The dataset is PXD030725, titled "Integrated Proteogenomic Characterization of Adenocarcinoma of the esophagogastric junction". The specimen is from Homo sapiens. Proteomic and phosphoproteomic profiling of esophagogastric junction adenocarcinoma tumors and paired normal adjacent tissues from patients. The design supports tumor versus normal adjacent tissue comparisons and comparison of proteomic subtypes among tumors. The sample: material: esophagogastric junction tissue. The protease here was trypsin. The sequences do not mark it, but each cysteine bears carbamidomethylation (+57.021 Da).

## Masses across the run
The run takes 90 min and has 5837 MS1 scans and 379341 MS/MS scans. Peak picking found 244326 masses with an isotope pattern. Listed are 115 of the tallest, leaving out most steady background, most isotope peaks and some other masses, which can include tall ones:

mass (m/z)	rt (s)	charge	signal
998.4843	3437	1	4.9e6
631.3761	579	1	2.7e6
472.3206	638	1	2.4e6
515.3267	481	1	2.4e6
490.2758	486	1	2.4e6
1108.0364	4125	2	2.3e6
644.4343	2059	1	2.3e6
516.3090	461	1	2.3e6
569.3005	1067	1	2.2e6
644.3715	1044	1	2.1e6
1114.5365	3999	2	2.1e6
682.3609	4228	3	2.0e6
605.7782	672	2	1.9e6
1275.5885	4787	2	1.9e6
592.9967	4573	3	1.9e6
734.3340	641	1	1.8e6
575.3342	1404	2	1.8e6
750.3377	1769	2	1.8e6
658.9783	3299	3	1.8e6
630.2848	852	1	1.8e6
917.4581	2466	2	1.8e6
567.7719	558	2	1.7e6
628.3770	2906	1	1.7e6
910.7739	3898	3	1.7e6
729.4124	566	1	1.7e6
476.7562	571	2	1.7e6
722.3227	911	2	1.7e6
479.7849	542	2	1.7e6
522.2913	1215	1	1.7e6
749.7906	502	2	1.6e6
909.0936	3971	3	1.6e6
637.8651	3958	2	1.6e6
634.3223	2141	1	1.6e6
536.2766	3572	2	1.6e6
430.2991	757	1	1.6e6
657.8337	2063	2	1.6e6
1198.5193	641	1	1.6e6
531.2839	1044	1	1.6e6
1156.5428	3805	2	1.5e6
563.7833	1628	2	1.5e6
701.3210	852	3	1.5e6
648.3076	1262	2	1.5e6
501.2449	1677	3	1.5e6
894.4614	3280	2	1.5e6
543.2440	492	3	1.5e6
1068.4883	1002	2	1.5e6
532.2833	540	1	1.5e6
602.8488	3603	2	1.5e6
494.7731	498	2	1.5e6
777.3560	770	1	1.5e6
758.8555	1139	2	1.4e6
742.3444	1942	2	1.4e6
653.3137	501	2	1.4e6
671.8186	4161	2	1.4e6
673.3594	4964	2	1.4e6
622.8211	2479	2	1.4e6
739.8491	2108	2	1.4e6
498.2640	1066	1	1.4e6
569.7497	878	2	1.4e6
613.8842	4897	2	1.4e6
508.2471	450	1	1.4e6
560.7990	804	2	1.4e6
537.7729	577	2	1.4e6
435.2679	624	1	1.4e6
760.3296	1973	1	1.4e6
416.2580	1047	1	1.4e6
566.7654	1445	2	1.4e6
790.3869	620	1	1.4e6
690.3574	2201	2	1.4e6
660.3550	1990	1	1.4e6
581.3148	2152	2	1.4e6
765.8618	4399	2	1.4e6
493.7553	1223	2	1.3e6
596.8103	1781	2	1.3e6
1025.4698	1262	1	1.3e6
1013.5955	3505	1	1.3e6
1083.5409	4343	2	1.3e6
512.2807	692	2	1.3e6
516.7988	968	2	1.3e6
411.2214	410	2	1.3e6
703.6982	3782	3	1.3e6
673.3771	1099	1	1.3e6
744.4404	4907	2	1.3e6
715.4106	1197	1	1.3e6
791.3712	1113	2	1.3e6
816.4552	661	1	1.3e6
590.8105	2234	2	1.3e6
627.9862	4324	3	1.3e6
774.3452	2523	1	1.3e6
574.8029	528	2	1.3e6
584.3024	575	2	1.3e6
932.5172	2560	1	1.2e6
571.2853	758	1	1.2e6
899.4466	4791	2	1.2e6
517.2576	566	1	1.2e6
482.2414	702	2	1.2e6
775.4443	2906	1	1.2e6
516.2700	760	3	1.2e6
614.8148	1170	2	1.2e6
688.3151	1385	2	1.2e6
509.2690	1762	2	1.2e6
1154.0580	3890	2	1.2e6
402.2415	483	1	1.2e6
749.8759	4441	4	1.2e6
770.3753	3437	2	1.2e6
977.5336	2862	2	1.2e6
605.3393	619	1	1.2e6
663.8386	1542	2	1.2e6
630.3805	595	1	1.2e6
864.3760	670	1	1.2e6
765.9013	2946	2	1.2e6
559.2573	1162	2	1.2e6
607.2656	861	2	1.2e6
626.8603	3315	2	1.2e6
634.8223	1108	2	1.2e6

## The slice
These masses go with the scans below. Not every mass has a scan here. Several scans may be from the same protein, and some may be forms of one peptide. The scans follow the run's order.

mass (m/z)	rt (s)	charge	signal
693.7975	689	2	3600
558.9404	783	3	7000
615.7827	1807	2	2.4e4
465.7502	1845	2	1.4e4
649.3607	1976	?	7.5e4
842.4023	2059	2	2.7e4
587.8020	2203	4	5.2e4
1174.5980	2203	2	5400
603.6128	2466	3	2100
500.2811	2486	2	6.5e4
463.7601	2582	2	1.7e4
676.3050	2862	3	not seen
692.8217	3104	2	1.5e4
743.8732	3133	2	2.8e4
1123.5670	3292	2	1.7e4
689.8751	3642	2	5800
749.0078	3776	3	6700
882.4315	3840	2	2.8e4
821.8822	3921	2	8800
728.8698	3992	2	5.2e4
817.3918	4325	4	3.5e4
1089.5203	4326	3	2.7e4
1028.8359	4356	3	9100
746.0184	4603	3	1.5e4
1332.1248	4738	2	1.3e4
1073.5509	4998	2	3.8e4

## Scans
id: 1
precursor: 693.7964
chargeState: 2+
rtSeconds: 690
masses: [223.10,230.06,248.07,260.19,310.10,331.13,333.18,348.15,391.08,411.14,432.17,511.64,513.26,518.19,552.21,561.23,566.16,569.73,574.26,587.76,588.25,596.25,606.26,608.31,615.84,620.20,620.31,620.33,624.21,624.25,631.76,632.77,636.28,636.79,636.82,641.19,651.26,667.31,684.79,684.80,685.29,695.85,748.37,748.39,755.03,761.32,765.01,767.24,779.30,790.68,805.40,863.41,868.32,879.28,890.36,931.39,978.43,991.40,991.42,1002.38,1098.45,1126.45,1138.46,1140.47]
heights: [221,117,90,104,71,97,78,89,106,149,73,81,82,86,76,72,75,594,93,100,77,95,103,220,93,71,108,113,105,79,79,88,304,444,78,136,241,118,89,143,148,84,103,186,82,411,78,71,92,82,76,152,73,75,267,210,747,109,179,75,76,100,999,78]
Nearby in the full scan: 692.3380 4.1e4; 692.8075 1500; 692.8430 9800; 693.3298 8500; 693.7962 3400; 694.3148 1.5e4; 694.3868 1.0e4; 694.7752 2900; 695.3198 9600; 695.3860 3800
Sequences that fit:
1. DPDKYCPSYNK	probable
From: Abasic site processing protein HMCES (HMCES, Q96FZ2)
Annotation: y5 (608.31), y7 (931.39), y9^2 (587.76), y10^2 (636.28), b6 (779.30), b9 (1126.45), b3-18 (310.10), a9 (1098.45), parent-18^2 (684.80), parent-17^2 (685.29), y10^2 M+1 (636.79)

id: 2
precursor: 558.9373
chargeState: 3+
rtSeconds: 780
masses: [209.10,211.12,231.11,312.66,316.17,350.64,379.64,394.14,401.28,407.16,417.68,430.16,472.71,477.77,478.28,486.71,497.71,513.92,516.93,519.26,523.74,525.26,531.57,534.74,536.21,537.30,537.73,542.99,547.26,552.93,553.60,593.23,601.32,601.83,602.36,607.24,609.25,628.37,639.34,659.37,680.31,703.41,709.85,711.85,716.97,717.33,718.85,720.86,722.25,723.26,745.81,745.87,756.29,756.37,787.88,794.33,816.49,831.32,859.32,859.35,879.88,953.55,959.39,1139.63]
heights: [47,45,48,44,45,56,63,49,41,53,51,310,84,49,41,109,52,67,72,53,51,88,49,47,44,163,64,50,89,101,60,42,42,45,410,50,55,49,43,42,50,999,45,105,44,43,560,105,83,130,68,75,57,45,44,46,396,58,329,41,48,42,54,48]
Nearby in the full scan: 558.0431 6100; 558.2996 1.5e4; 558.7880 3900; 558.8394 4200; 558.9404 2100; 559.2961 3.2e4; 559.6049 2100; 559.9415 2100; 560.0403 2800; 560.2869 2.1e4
Sequences that fit:
1. THCHADHITGSGLLR	confident
From: Persulfide dioxygenase ETHE1, mitochondrial (ETHE1, O95571)
Annotation: y3 (401.28), y6 (602.36), y7 (703.41), y8 (816.49), y9 (953.55), y11 (1139.63), y13^2 (718.85), y14^3 (525.26), b4 (536.21), b5 (607.24), b7 (859.32), b7^2 (430.16), b8^2 (486.71), y13-18^2 (709.85), a2 (211.12), parent-18^3 (552.93)

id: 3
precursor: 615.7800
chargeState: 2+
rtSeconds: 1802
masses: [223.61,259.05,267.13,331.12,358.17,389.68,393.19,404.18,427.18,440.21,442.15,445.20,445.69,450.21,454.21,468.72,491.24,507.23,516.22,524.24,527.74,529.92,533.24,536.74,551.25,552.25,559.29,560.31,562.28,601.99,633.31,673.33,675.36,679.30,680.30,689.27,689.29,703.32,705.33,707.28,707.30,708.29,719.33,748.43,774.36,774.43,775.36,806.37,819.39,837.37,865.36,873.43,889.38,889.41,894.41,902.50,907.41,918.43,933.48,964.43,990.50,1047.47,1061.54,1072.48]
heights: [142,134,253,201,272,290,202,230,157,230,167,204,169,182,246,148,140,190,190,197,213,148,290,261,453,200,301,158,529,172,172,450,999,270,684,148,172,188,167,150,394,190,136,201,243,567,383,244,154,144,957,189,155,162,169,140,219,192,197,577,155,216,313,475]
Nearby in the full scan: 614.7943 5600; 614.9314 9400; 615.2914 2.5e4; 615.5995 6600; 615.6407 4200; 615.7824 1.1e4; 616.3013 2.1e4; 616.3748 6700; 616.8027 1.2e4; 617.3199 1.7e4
Sequences that fit:
1. ASPGHTPGCVTF	confident
From: Persulfide dioxygenase ETHE1, mitochondrial (ETHE1, O95571)
Annotation: y2 (267.13), y6 (680.30), y8 (918.43), y10 (1072.48), y10^2 (536.74), b5 (450.21), b6 (551.25), b8 (705.33), b9 (865.36), b10 (964.43), b11^2 (533.24), y10-18^2 (527.74), b11-18 (1047.47), b11-18^2 (524.24), a9 (837.37), int PGHT (393.19)

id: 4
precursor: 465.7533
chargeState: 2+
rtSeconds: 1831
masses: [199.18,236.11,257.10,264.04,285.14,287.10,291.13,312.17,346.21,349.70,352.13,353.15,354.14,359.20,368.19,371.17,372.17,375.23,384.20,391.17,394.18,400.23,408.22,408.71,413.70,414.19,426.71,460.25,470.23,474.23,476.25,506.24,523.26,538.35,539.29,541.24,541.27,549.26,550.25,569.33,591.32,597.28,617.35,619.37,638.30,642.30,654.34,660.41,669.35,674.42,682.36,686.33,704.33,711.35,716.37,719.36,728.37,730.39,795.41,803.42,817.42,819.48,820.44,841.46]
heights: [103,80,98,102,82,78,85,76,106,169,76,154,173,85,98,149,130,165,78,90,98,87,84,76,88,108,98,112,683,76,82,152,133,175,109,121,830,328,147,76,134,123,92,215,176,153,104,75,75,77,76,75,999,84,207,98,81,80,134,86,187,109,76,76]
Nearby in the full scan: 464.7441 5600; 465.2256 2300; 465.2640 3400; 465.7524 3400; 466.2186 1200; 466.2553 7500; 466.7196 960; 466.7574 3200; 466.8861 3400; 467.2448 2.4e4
Sequences that fit:
1. LLYAVNTH	confident
From: Persulfide dioxygenase ETHE1, mitochondrial (ETHE1, O95571)
Annotation: y3 (371.17), y4 (470.23), y5 (541.27), y6 (704.33), y7 (817.42), y3-18 (353.15), y3-17 (354.14), y5-18 (523.26)

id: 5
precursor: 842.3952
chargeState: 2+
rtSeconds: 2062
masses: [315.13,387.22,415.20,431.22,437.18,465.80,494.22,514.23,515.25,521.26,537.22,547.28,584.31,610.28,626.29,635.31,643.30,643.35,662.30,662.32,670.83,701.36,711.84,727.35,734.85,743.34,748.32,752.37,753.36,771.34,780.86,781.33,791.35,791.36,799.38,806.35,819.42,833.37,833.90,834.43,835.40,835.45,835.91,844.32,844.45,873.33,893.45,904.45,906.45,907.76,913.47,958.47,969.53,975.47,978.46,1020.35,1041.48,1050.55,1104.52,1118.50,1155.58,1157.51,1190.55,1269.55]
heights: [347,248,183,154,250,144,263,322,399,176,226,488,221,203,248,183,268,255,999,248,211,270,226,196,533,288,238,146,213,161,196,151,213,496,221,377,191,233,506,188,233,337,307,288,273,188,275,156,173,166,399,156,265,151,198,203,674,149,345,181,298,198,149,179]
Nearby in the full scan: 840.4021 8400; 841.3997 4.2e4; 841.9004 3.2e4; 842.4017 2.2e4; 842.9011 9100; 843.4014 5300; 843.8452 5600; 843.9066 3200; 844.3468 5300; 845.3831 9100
Sequences that fit:
1. SGAQADLHIEDGDSIR	confident
From: Persulfide dioxygenase ETHE1, mitochondrial (ETHE1, O95571)
Annotation: y5 (547.28), y6 (662.30), y7 (791.35), y8 (904.45), y9 (1041.48), y9^2 (521.26), y11^2 (635.31), y12^2 (670.83), y13^2 (734.85), b5 (415.20), b7 (643.30), b9 (893.45), y11-18^2 (626.29), parent-17^2 (833.90)

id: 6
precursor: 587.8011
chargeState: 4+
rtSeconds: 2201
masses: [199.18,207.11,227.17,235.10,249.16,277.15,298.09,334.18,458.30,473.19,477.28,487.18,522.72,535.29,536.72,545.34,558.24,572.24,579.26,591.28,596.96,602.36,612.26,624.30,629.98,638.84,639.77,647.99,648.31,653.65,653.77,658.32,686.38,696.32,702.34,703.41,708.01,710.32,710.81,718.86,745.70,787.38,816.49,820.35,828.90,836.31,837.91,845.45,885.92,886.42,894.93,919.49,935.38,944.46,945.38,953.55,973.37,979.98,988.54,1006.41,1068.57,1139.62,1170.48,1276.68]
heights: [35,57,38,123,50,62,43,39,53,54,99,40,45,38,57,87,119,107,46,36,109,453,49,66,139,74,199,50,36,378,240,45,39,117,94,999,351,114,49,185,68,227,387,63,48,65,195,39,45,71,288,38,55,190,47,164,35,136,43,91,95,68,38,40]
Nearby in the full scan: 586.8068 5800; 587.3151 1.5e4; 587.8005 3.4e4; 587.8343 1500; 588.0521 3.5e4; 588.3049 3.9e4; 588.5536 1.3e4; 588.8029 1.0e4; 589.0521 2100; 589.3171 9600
Against scan 2, this peptide measures about 673.39 Da heavier. Shared peaks include scan 2's y6, y7, y8, y9, y11 and y13^2.
Sequences that fit:
1. LLYAVNTHCHADHITGSGLLR	confident
From: Persulfide dioxygenase ETHE1, mitochondrial (ETHE1, O95571)
Annotation: y4 (458.30), y5 (545.34), y6 (602.36), y7 (703.41), y8 (816.49), y9 (953.55), y9^2 (477.28), y10 (1068.57), y11 (1139.62), y12 (1276.68), y12^2 (638.84), y13^2 (718.86), y14^2 (787.38), y15^2 (837.91), y16^2 (894.93), y16^3 (596.96), y17^2 (944.46), y17^3 (629.98), y18^2 (979.98), y18^3 (653.65), y19^3 (708.01), y20^3 (745.70), b2 (227.17), y7-17 (686.38), y15-18^2 (828.90), y16-18^2 (885.92), y16-17^2 (886.42), a2 (199.18), int YA-28 (207.11), int YA (235.10), int LY-28 (249.16), int LY (277.15), int HC (298.09), int YAV (334.18)

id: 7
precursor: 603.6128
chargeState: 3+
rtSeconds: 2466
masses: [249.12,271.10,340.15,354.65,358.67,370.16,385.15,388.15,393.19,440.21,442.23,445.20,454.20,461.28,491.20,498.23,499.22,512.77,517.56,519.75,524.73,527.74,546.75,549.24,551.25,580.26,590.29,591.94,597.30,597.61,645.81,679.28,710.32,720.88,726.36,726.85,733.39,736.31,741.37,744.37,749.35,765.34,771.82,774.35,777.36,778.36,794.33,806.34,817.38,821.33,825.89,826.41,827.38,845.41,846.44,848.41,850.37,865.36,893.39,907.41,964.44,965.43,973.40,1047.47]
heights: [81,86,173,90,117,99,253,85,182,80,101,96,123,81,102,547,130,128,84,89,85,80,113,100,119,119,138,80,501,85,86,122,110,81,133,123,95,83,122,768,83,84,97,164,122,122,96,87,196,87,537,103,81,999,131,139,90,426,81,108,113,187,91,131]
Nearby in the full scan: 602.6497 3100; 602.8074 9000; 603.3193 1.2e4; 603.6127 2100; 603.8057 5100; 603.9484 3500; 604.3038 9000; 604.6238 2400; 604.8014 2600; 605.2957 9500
Relative to scan 3, this peptide measures about 578.27 Da heavier. Recurring here: that scan's b6 and b9. Moved by the same mass, divided by the ion's charge: that scan's y2 to 845.41 (y7 here), y10^2 to 825.89 (y15^2 here).
Sequences that fit:
1. ASPGHTPGCVTFVLNDH	confident
From: Persulfide dioxygenase ETHE1, mitochondrial (ETHE1, O95571)
Annotation: y2 (271.10), y3 (385.15), y4 (498.23), y5 (597.30), y6 (744.37), y7 (845.41), y14^2 (777.36), y15^2 (825.89), b6 (551.25), b9 (865.36), b16^2 (827.38), y6-18 (726.36), y15-17^2 (817.38), b11-18 (1047.47), parent-18^3 (597.61), int PGHT (393.19), int VLND (442.23), int TFVL (461.28)

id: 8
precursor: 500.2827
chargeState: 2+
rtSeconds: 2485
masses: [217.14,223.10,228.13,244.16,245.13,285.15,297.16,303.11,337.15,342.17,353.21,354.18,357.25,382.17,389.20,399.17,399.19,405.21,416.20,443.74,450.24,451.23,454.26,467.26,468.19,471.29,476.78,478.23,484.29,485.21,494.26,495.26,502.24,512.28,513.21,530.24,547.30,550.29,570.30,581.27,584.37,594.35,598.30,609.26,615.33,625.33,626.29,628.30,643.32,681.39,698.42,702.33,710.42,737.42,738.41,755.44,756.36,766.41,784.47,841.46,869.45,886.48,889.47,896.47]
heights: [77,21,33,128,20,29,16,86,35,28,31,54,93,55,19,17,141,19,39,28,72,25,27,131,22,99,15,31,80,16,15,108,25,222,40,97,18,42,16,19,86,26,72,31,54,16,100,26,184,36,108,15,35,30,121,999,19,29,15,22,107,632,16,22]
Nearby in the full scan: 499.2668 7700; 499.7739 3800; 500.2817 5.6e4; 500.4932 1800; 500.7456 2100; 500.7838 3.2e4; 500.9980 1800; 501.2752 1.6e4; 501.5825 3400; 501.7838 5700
Sequences that fit:
1. IMGNLNLPK	confident
From: Persulfide dioxygenase ETHE1, mitochondrial (ETHE1, O95571)
Annotation: y2 (244.16), y3 (357.25), y4 (471.29), y5 (584.37), y6 (698.42), y7 (755.44), y8 (886.48), y8^2 (443.74), b2 (245.13), b4 (416.20), b6 (643.32), y6-17 (681.39), y7-17 (738.41), y8-17 (869.45), b4-17 (399.17), b6-17 (626.29), a2 (217.14), a6 (615.33), int NL (228.13), int GNL (285.15), int MGN (303.11), int NLN (342.17), int GNLN (399.19)

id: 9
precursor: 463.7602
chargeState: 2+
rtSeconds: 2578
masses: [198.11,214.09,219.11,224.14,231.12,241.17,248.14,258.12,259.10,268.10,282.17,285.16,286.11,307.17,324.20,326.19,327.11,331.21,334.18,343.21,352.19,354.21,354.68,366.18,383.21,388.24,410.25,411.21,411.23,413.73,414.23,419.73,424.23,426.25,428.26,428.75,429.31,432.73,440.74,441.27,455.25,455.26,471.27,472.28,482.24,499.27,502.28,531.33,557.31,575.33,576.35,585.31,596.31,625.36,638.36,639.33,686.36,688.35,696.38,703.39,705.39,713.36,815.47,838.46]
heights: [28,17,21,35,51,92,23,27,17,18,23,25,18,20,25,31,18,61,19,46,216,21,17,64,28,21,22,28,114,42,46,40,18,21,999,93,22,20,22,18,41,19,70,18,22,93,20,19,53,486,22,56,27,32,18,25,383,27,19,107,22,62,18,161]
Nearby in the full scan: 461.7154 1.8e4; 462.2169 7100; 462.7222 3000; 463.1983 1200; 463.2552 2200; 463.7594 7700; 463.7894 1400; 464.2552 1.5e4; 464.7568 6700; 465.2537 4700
Sequences that fit:
1. ARGVDPVGR	likely
From: Transferrin receptor protein 2 (TFR2, Q9UP52), if the peptide is right
Annotation: y3 (331.21), y4 (428.26), b3 (285.16), b5 (499.27), b6 (596.31), y4-18 (410.25), y4-17 (411.23), y8-17 (838.46), y8-17^2 (419.73), b5-17 (482.24), parent-17^2 (455.25)

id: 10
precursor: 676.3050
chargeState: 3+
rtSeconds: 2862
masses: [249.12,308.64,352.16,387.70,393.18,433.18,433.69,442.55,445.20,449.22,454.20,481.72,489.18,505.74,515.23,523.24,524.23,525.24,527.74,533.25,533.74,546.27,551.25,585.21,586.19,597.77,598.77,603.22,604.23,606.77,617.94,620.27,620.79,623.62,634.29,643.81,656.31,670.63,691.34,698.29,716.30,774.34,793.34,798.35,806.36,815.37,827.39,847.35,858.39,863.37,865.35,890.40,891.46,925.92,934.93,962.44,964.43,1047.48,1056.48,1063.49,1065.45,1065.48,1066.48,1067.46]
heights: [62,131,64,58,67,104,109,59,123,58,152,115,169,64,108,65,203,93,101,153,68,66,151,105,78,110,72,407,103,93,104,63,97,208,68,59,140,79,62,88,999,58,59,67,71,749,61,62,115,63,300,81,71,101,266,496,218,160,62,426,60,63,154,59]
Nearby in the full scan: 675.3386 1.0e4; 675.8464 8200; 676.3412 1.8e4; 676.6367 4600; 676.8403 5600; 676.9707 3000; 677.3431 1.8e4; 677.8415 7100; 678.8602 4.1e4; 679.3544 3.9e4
Compared with scan 7, this peptide measures about 218.08 Da heavier. Shared peaks include that scan's b6, b9 and b16^2. Moved by the same mass: that scan's y2 to 489.18 (y4 here), y3 to 603.22 (y5 here), y4 to 716.30 (y6 here), y5 to 815.37 (y7 here), y6 to 962.44 (y8 here).
Sequences that fit:
1. ASPGHTPGCVTFVLNDHSM	confident
From: Persulfide dioxygenase ETHE1, mitochondrial (ETHE1, O95571)
Annotation: y4 (489.18), y5 (603.22), y6 (716.30), y7 (815.37), y8 (962.44), y8^2 (481.72), y9 (1063.49), y17^2 (934.93), y17^3 (623.62), b6 (551.25), b9 (865.35), b9^2 (433.18), b10 (964.43), b11 (1065.48), b11^2 (533.25), b12^2 (606.77), b13^2 (656.31), b16^2 (827.39), y5-18 (585.21), y5-17 (586.19), y6-18 (698.29), y7-17 (798.35), y9-18^2 (523.24), y17-18^2 (925.92), b9-18 (847.35), b11-18 (1047.48), b11-18^2 (524.23), b12-18^2 (597.77), parent-17^3 (670.63), b9^2 M+1 (433.69)

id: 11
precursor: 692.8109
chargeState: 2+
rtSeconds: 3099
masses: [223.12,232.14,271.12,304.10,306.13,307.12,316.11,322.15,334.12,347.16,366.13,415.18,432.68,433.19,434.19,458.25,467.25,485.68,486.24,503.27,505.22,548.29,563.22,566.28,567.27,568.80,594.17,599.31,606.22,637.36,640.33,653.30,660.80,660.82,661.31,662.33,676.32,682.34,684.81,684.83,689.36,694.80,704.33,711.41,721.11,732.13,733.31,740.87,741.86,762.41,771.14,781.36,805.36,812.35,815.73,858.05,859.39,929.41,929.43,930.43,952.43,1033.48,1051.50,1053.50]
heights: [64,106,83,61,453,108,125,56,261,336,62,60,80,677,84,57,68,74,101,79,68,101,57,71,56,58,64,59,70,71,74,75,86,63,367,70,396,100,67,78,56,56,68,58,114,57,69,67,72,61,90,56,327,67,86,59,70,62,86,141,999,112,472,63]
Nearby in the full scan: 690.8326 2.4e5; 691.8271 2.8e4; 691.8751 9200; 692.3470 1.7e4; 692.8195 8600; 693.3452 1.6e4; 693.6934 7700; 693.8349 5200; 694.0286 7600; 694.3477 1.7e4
Sequences that fit:
1. M(ox)WVFEETVN(deam)GR	probable
2. MW(ox)VFEETVN(deam)GR	unlikely
Positional isomers that this scan does not fully resolve.
From: Glycerol-3-phosphate dehydrogenase 1-like protein (GPD1L, Q8N335)
Annotation for the first candidate: y2 (232.14), y3 (347.16), y6 (676.32), y7 (805.36), y8 (952.43), y9 (1051.50), b2 (334.12), b3 (433.19), y9-18 (1033.48), b2-18 (316.11), b3-18 (415.18), a2 (306.13), int VFEE (505.22)

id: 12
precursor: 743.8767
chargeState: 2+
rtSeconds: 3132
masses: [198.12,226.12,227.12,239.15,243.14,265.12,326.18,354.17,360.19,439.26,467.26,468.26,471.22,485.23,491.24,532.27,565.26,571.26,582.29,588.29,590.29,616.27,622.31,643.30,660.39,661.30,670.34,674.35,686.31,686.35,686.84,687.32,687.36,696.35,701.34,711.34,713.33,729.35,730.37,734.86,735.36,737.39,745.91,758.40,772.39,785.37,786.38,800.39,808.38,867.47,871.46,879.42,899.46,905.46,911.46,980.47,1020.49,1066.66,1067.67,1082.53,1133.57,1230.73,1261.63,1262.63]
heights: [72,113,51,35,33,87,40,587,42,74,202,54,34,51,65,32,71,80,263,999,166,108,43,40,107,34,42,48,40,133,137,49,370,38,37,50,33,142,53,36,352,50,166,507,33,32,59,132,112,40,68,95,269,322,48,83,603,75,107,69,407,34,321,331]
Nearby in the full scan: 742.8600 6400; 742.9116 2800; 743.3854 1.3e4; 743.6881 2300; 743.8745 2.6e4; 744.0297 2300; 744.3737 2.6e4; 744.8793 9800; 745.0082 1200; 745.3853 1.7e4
Sequences that fit:
1. PQQIDFAVPANMR	confident
From: Persulfide dioxygenase ETHE1, mitochondrial (ETHE1, O95571)
Annotation: y4 (491.24), y5 (588.29), y6 (687.36), y7 (758.40), y8 (905.46), y9 (1020.49), y10 (1133.57), y11 (1261.63), b2 (226.12), b3 (354.17), b4 (467.26), b5 (582.29), b6 (729.35), b7 (800.39), b8 (899.46), y5-17 (571.26), y6-17 (670.34), y11-18^2 (622.31), y12-18^2 (686.35), b5-17 (565.26), b6-18 (711.34), a2 (198.12), a3 (326.18), a4 (439.26), a7 (772.39), a8 (871.46), parent-17^2 (735.36), int QQID (485.23), y12-18^2 M+1 (686.84), y11 M+1 (1262.63)

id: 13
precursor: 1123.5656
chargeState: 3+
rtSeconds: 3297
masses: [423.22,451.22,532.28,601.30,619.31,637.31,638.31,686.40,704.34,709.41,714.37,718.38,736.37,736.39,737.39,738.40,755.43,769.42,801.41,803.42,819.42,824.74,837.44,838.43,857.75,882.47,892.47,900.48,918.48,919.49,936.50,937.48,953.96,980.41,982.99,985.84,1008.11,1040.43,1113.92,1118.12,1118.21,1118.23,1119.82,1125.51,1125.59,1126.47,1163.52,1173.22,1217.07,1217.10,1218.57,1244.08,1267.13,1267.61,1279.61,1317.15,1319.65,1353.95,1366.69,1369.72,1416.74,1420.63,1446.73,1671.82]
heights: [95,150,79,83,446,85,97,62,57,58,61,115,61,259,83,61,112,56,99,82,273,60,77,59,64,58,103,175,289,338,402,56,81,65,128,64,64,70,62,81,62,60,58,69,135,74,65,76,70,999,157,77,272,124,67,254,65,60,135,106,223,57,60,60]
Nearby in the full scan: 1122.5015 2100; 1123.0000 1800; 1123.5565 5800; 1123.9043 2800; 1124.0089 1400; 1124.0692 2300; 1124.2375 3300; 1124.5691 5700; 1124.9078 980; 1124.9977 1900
Sequences that fit:
1. ITFNP(ox)GCVVIDGMPPGVVFKAPGYLEISSMR selected as M+1	unlikely
2. ITFNPGCVVIDGMPP(ox)GVVFKAPGYLEISSMR selected as M+1	unlikely
3. ITFNPGCVVIDGMPPGVVFKAP(ox)GYLEISSMR selected as M+1	unlikely
4. ITFNPGCVVIDGM(ox)PPGVVFKAPGYLEISSMR selected as M+1	unlikely
Positional isomers that this scan does not fully resolve.
From: General transcription factor II-I repeat domain-containing protein 2A (GTF2IRD2, Q86UP8) (or a close relative), if the peptide is right
Annotation for the first candidate: y27^2 (1446.73), b24^2 (1267.13), y6-18 (704.34)

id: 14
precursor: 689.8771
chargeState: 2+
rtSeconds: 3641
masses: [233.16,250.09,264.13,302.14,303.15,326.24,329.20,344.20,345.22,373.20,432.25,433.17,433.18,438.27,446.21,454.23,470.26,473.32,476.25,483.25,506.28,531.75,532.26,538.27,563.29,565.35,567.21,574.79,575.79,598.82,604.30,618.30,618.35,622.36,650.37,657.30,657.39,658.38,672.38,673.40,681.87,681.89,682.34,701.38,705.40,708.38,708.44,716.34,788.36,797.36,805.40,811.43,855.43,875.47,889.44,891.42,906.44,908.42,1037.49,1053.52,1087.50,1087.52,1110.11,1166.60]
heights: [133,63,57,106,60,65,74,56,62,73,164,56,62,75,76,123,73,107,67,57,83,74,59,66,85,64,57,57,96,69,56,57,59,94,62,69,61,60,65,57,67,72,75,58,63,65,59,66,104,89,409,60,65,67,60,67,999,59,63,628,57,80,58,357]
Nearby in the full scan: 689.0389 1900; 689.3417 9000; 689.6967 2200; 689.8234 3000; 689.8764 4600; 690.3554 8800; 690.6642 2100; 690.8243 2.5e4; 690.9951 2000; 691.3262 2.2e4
Sequences that fit:
1. LVIFTNQMSIGR	confident
From: Bifunctional polynucleotide phosphatase/kinase (PNKP, Q96T60)
Annotation: y3 (345.22), y4 (432.25), y7 (805.40), y8 (906.44), y9 (1053.52), y10 (1166.60), b3 (326.24), b4 (473.32), y10-18^2 (574.79)

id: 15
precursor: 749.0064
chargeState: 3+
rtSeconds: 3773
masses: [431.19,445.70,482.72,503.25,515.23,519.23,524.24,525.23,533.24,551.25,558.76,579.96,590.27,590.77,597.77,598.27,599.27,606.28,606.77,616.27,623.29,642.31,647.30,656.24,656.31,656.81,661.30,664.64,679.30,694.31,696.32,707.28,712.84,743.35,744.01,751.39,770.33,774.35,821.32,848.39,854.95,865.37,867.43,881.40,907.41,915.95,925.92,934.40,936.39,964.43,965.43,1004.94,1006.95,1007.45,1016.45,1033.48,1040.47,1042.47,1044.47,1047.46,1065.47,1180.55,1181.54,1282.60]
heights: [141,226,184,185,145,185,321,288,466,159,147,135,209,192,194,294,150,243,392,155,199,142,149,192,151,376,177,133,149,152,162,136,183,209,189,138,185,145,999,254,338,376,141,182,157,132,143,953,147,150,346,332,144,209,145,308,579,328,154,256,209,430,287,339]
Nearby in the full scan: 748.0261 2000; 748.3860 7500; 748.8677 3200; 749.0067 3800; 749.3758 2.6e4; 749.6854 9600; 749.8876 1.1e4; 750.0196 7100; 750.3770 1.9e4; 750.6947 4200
Against scan 10, this peptide measures about 218.10 Da heavier. Recurring here: scan 10's b6, b9, b10, b11, b11^2, b12^2 and b13^2. Moved by the same mass: scan 10's y4 to 707.28 (y6 here), y5 to 821.32 (y7 here), y6 to 934.40 (y8 here), y7 to 1033.48 (y9 here), y8 to 1180.55 (y10 here).
Sequences that fit:
1. ASPGHTPGCVTFVLNDHSMAF	confident
From: Persulfide dioxygenase ETHE1, mitochondrial (ETHE1, O95571)
Annotation: y6 (707.28), y7 (821.32), y8 (934.40), y9 (1033.48), y10 (1180.55), y10^2 (590.77), y19^3 (696.32), b6 (551.25), b9 (865.37), b10 (964.43), b10^2 (482.72), b11 (1065.47), b11^2 (533.24), b12^2 (606.77), b13^2 (656.31), b14^2 (712.84), b19^2 (1004.94), b20^2 (1040.47), y9-17 (1016.45), b11-18 (1047.46), b11-18^2 (524.24), b12-18^2 (597.77), b13-18^2 (647.30)

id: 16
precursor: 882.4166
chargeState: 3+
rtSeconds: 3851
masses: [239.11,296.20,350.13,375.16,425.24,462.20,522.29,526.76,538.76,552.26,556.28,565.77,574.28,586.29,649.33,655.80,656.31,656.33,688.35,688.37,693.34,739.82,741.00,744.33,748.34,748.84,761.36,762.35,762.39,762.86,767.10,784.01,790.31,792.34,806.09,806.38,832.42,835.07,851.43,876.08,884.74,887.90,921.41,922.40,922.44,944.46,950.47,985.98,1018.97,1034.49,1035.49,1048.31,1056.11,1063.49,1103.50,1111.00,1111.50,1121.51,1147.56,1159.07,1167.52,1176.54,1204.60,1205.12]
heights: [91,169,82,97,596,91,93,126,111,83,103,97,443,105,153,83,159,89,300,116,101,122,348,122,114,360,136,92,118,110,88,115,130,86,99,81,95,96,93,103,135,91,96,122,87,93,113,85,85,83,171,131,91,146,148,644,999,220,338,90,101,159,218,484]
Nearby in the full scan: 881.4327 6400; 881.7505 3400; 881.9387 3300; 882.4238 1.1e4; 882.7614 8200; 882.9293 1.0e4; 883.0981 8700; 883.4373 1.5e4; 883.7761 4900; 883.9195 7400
Sequences that fit: no reliable match

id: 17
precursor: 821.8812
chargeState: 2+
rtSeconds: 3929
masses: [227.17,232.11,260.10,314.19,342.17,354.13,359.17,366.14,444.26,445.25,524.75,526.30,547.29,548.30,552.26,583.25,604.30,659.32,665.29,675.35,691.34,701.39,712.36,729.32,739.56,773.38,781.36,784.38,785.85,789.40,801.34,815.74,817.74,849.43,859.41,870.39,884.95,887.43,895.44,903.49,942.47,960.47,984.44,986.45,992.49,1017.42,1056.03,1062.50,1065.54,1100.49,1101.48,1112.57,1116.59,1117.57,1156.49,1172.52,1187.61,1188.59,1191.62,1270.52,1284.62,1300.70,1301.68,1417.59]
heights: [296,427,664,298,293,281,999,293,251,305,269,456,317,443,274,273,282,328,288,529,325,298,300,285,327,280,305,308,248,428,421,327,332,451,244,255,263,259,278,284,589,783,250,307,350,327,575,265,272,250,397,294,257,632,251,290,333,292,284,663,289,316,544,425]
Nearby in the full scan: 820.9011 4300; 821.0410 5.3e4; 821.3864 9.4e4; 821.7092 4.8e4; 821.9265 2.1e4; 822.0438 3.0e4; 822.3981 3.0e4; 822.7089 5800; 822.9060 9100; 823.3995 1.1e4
Sequences that fit:
1. CVVLADGFYEWQR	probable
From: Abasic site processing protein HMCES (HMCES, Q96FZ2)
Annotation: y5 (781.36), y8 (1100.49), y10 (1284.62), b2 (260.10), b3 (359.17), a2 (232.11)
Probable second peptide in the scan: LLFDDGYECDVLGK, 2+, precursor 822.38. Ions: b2 (227.17), b5 (604.30), y6 (691.34), y11 (1270.52), y12 (1417.59)

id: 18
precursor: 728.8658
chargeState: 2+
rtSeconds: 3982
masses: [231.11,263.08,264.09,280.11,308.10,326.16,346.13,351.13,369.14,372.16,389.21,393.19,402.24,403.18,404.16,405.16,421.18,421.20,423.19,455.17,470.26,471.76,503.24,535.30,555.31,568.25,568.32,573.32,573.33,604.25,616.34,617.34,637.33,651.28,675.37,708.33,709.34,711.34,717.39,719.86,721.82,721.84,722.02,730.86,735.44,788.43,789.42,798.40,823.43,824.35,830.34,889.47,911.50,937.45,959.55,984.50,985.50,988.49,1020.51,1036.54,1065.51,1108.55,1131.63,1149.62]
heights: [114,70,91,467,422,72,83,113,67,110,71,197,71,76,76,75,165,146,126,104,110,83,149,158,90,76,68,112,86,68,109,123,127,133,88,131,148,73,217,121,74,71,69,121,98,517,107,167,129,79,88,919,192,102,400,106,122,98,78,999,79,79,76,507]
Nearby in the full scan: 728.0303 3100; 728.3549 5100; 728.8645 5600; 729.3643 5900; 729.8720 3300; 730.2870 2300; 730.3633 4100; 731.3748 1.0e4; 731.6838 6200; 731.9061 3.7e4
Sequences that fit:
1. CFLFTATLEQAR	confident
From: Bifunctional polynucleotide phosphatase/kinase (PNKP, Q96T60)
Annotation: y5 (616.34), y6 (717.39), y7 (788.43), y8 (889.47), y9 (1036.54), y10 (1149.62), b2 (308.10), b3 (421.18), b4 (568.25), y10-18 (1131.63), b3-18 (403.18), b5-18 (651.28), b9-18 (1065.51), a2 (280.11), a3 (393.19), parent-18^2 (719.86)

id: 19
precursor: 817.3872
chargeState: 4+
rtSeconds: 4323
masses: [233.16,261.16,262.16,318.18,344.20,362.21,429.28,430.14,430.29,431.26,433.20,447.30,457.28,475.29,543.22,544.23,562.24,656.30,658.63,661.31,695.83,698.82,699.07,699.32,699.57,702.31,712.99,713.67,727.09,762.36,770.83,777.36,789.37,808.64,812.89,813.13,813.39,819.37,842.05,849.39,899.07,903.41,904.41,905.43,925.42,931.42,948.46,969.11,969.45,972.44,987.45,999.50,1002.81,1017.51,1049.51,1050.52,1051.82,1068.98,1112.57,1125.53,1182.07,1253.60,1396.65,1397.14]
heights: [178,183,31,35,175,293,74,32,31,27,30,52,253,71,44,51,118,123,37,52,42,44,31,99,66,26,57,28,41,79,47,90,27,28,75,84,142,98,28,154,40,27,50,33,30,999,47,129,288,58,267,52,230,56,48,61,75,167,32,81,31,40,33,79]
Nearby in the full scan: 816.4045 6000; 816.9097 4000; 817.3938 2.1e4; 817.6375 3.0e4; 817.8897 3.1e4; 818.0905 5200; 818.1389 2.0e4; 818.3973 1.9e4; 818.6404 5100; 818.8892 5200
Sequences that fit:
1. IFTLPGDCLIYPAHDYHGFTVSTVEEER	confident
From: Persulfide dioxygenase ETHE1, mitochondrial (ETHE1, O95571)
Annotation: y3 (433.20), y4 (562.24), y5 (661.31), y6 (762.36), y7 (849.39), y8 (948.46), y9 (1049.51), y11 (1253.60), y12^2 (695.83), y13^2 (777.36), y15^2 (903.41), y17^2 (987.45), y17^3 (658.63), y18^2 (1068.98), y18^3 (712.99), y19^2 (1125.53), y20^2 (1182.07), y23^3 (899.07), y24^2 (1396.65), y24^3 (931.42), y25^3 (969.11), y25^4 (727.09), y26^3 (1002.81), y27^3 (1051.82), b2 (261.16), b3 (362.21), b4 (475.29), b8 (904.41), b9 (1017.51), y4-18 (544.23), b3-18 (344.20), b4-18 (457.28), b9-18 (999.50), b10-18 (1112.57), a2 (233.16), a4 (447.30), parent-18^4 (812.89), parent-17^4 (813.13), int PGDC (430.14), int PGDCL (543.22), int PGDCLI (656.30), parent-17^4 M+1 (813.39), y25^3 M+1 (969.45), y9 M+1 (1050.52), y24^2 M+1 (1397.14)

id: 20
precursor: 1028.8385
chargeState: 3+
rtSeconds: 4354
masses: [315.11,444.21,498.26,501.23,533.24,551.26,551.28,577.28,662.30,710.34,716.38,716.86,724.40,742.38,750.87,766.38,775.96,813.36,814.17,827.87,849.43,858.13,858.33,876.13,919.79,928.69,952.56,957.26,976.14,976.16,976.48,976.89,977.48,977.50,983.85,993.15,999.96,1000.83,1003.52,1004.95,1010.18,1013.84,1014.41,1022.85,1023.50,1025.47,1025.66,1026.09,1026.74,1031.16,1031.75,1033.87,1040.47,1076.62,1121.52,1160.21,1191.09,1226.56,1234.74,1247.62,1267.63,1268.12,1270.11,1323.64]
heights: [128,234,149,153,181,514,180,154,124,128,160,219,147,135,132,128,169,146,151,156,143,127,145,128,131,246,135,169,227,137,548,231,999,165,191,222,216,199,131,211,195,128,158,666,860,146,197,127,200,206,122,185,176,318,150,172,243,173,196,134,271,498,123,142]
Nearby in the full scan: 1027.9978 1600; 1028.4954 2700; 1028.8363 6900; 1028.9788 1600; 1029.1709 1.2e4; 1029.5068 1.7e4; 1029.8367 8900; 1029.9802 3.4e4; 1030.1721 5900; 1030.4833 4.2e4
Relative to scan 15, the neutral mass is about 839.50 Da heavier. The peaks in common include scan 15's b6, b11^2, b19^2 and b20^2.
Sequences that fit:
1. ASPGHTPGCVTFVLNDHSMAFTGDALLIR	possible
From: Persulfide dioxygenase ETHE1, mitochondrial (ETHE1, O95571), if the peptide is right
Annotation: y10 (1076.62), y13^2 (716.38), y23^2 (1267.63), b6 (551.26), b11^2 (533.24), b19^2 (1004.95), b20^2 (1040.47), parent-18^3 (1022.85)

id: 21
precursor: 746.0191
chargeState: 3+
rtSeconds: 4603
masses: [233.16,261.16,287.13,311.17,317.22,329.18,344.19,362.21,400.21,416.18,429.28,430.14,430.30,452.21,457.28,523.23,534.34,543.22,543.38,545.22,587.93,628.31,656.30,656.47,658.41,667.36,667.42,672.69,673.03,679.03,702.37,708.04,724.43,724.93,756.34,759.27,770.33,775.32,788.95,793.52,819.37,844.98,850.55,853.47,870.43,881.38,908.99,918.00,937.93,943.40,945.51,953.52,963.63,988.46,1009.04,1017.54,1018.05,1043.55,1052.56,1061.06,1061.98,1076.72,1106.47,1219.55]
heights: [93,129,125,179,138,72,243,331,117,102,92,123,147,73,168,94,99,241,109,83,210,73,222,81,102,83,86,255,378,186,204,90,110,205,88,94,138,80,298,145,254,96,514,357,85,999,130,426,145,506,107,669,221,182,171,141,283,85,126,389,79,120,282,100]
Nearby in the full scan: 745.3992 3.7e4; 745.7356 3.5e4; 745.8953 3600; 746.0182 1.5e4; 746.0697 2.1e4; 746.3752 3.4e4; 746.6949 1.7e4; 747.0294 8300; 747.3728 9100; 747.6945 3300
Compared with scan 19, this peptide measures about 1030.48 Da lighter. Shared peaks include that scan's b2 and b3. Shifted by that mass, divided by the ion's charge: scan 19's y24^2 to 881.38 (y15^2 here).
Sequences that fit:
1. IFTLPGDCLIYPAHDYHGF	confident
From: Persulfide dioxygenase ETHE1, mitochondrial (ETHE1, O95571)
Annotation: y4 (523.23), y6 (775.32), y8 (943.40), y9 (1106.47), y10 (1219.55), y15^2 (881.38), y16^2 (937.93), y17^2 (988.46), y18^2 (1061.98), b2 (261.16), b3 (362.21), b3-18 (344.19), b4-18 (457.28), a2 (233.16), int PGDC (430.14), int PGDCL (543.22), int PGDCLI (656.30)

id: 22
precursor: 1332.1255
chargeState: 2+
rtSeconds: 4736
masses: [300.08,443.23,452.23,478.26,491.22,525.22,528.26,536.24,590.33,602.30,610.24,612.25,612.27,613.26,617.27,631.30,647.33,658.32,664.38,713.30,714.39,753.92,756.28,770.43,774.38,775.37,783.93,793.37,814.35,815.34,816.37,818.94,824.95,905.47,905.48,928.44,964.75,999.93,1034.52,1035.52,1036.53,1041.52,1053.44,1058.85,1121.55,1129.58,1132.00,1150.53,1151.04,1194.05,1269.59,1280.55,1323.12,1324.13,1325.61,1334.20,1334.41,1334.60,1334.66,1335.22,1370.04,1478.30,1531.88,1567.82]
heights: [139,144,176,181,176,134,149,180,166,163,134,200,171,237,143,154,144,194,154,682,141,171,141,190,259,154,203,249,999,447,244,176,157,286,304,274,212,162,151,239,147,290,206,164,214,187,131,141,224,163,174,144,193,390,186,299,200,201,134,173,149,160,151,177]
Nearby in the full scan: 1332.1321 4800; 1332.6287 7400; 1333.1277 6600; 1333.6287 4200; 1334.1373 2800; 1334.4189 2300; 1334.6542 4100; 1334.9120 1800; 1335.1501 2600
Sequences that fit:
1. GQVSTATFLESCGVADLITTCYGGR	probable
From: Glycerol-3-phosphate dehydrogenase 1-like protein (GPD1L, Q8N335)
Annotation: y4 (452.23), y5 (612.25), y6 (713.30), y7 (814.35), b9 (905.47), b10 (1034.52), b11 (1121.55), b8-18 (774.38), b8-17 (775.37), parent-18^2 (1323.12)

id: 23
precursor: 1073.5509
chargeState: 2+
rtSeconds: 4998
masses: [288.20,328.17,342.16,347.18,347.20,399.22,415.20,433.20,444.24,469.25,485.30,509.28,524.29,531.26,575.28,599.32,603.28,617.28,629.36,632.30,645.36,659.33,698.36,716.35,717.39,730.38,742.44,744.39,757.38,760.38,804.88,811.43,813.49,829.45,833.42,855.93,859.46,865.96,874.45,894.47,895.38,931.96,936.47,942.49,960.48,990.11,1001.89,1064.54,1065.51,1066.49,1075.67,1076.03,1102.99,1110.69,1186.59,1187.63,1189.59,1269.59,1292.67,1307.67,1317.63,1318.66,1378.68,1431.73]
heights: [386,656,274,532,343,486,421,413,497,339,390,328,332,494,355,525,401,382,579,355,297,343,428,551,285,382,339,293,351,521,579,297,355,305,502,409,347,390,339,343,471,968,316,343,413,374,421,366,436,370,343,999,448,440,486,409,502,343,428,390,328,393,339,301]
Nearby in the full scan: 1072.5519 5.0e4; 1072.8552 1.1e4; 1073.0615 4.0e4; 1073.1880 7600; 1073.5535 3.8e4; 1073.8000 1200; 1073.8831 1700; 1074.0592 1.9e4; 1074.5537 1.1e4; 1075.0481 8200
Sequences that fit:
1. MGIDISVLMGANIANEVAAEK	possible
From: Glycerol-3-phosphate dehydrogenase 1-like protein (GPD1L, Q8N335), if the peptide is right
Annotation: y3 (347.20), y7 (760.38), y12 (1186.59), y13 (1317.63), y13^2 (659.33), b8 (829.45), b9 (960.48), b7-18 (698.36), b8-18 (811.43), b9-18 (942.49), parent-18^2 (1064.54)

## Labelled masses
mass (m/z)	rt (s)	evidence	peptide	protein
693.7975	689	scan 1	DPDKYCPSYNK	HMCES
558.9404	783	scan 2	THCHADHITGSGLLR	ETHE1
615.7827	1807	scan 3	ASPGHTPGCVTF	ETHE1
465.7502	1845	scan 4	LLYAVNTH	ETHE1
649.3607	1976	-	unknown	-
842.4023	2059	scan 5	SGAQADLHIEDGDSIR	ETHE1
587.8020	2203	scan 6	LLYAVNTHCHADHITGSGLLR	ETHE1
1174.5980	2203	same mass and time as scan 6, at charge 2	LLYAVNTHCHADHITGSGLLR	ETHE1
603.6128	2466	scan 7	ASPGHTPGCVTFVLNDH	ETHE1
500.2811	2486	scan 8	IMGNLNLPK	ETHE1
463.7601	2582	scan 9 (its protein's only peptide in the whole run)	ARGVDPVGR (uncertain)	TFR2, if the peptide is right (rests on one peptide)
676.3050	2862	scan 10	ASPGHTPGCVTFVLNDHSM	ETHE1
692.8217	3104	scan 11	M(ox)WVFEETVN(deam)GR (site uncertain)	GPD1L
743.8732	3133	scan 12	PQQIDFAVPANMR	ETHE1
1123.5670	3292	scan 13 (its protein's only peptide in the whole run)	ITFNP(ox)GCVVIDGMPPGVVFKAPGYLEISSMR selected as M+1 (only a guess)	GTF2IRD2 (or a close relative), if the peptide is right (rests on one peptide)
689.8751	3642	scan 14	LVIFTNQMSIGR	PNKP
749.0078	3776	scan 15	ASPGHTPGCVTFVLNDHSMAF	ETHE1
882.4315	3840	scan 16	unknown	-
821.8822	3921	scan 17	CVVLADGFYEWQR	HMCES
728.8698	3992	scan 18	CFLFTATLEQAR	PNKP
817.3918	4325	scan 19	IFTLPGDCLIYPAHDYHGFTVSTVEEER	ETHE1
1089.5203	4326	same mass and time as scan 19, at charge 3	IFTLPGDCLIYPAHDYHGFTVSTVEEER	ETHE1
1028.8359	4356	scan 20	ASPGHTPGCVTFVLNDHSMAFTGDALLIR (uncertain)	ETHE1, if the peptide is right
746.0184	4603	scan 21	IFTLPGDCLIYPAHDYHGF	ETHE1
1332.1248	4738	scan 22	GQVSTATFLESCGVADLITTCYGGR	GPD1L
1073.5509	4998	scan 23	MGIDISVLMGANIANEVAAEK (uncertain)	GPD1L, if the peptide is right

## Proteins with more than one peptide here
- Scans 1 and 17: 2 peptides of Abasic site processing protein HMCES (HMCES, Q96FZ2). These scans cover residues 34-44 and 118-130 of its 354 residues.
- Scans 2, 3, 4, 5, 6, 7, 8, 10, 12, 15, 19 and 21: 12 peptides of Persulfide dioxygenase ETHE1, mitochondrial (ETHE1, O95571). These scans cover residues 72-92, 106-121, 131-151, 182-209 and 225-246 of its 254 residues. Scan 20 may belong here too.
- Scans 11 and 22: 2 peptides of Glycerol-3-phosphate dehydrogenase 1-like protein (GPD1L, Q8N335). These scans cover residues 40-50 and 247-271 of its 351 residues. Scan 23 may belong here too.
- Scans 14 and 18: 2 peptides of Bifunctional polynucleotide phosphatase/kinase (PNKP, Q96T60). These scans cover residues 213-224 and 447-458 of its 521 residues.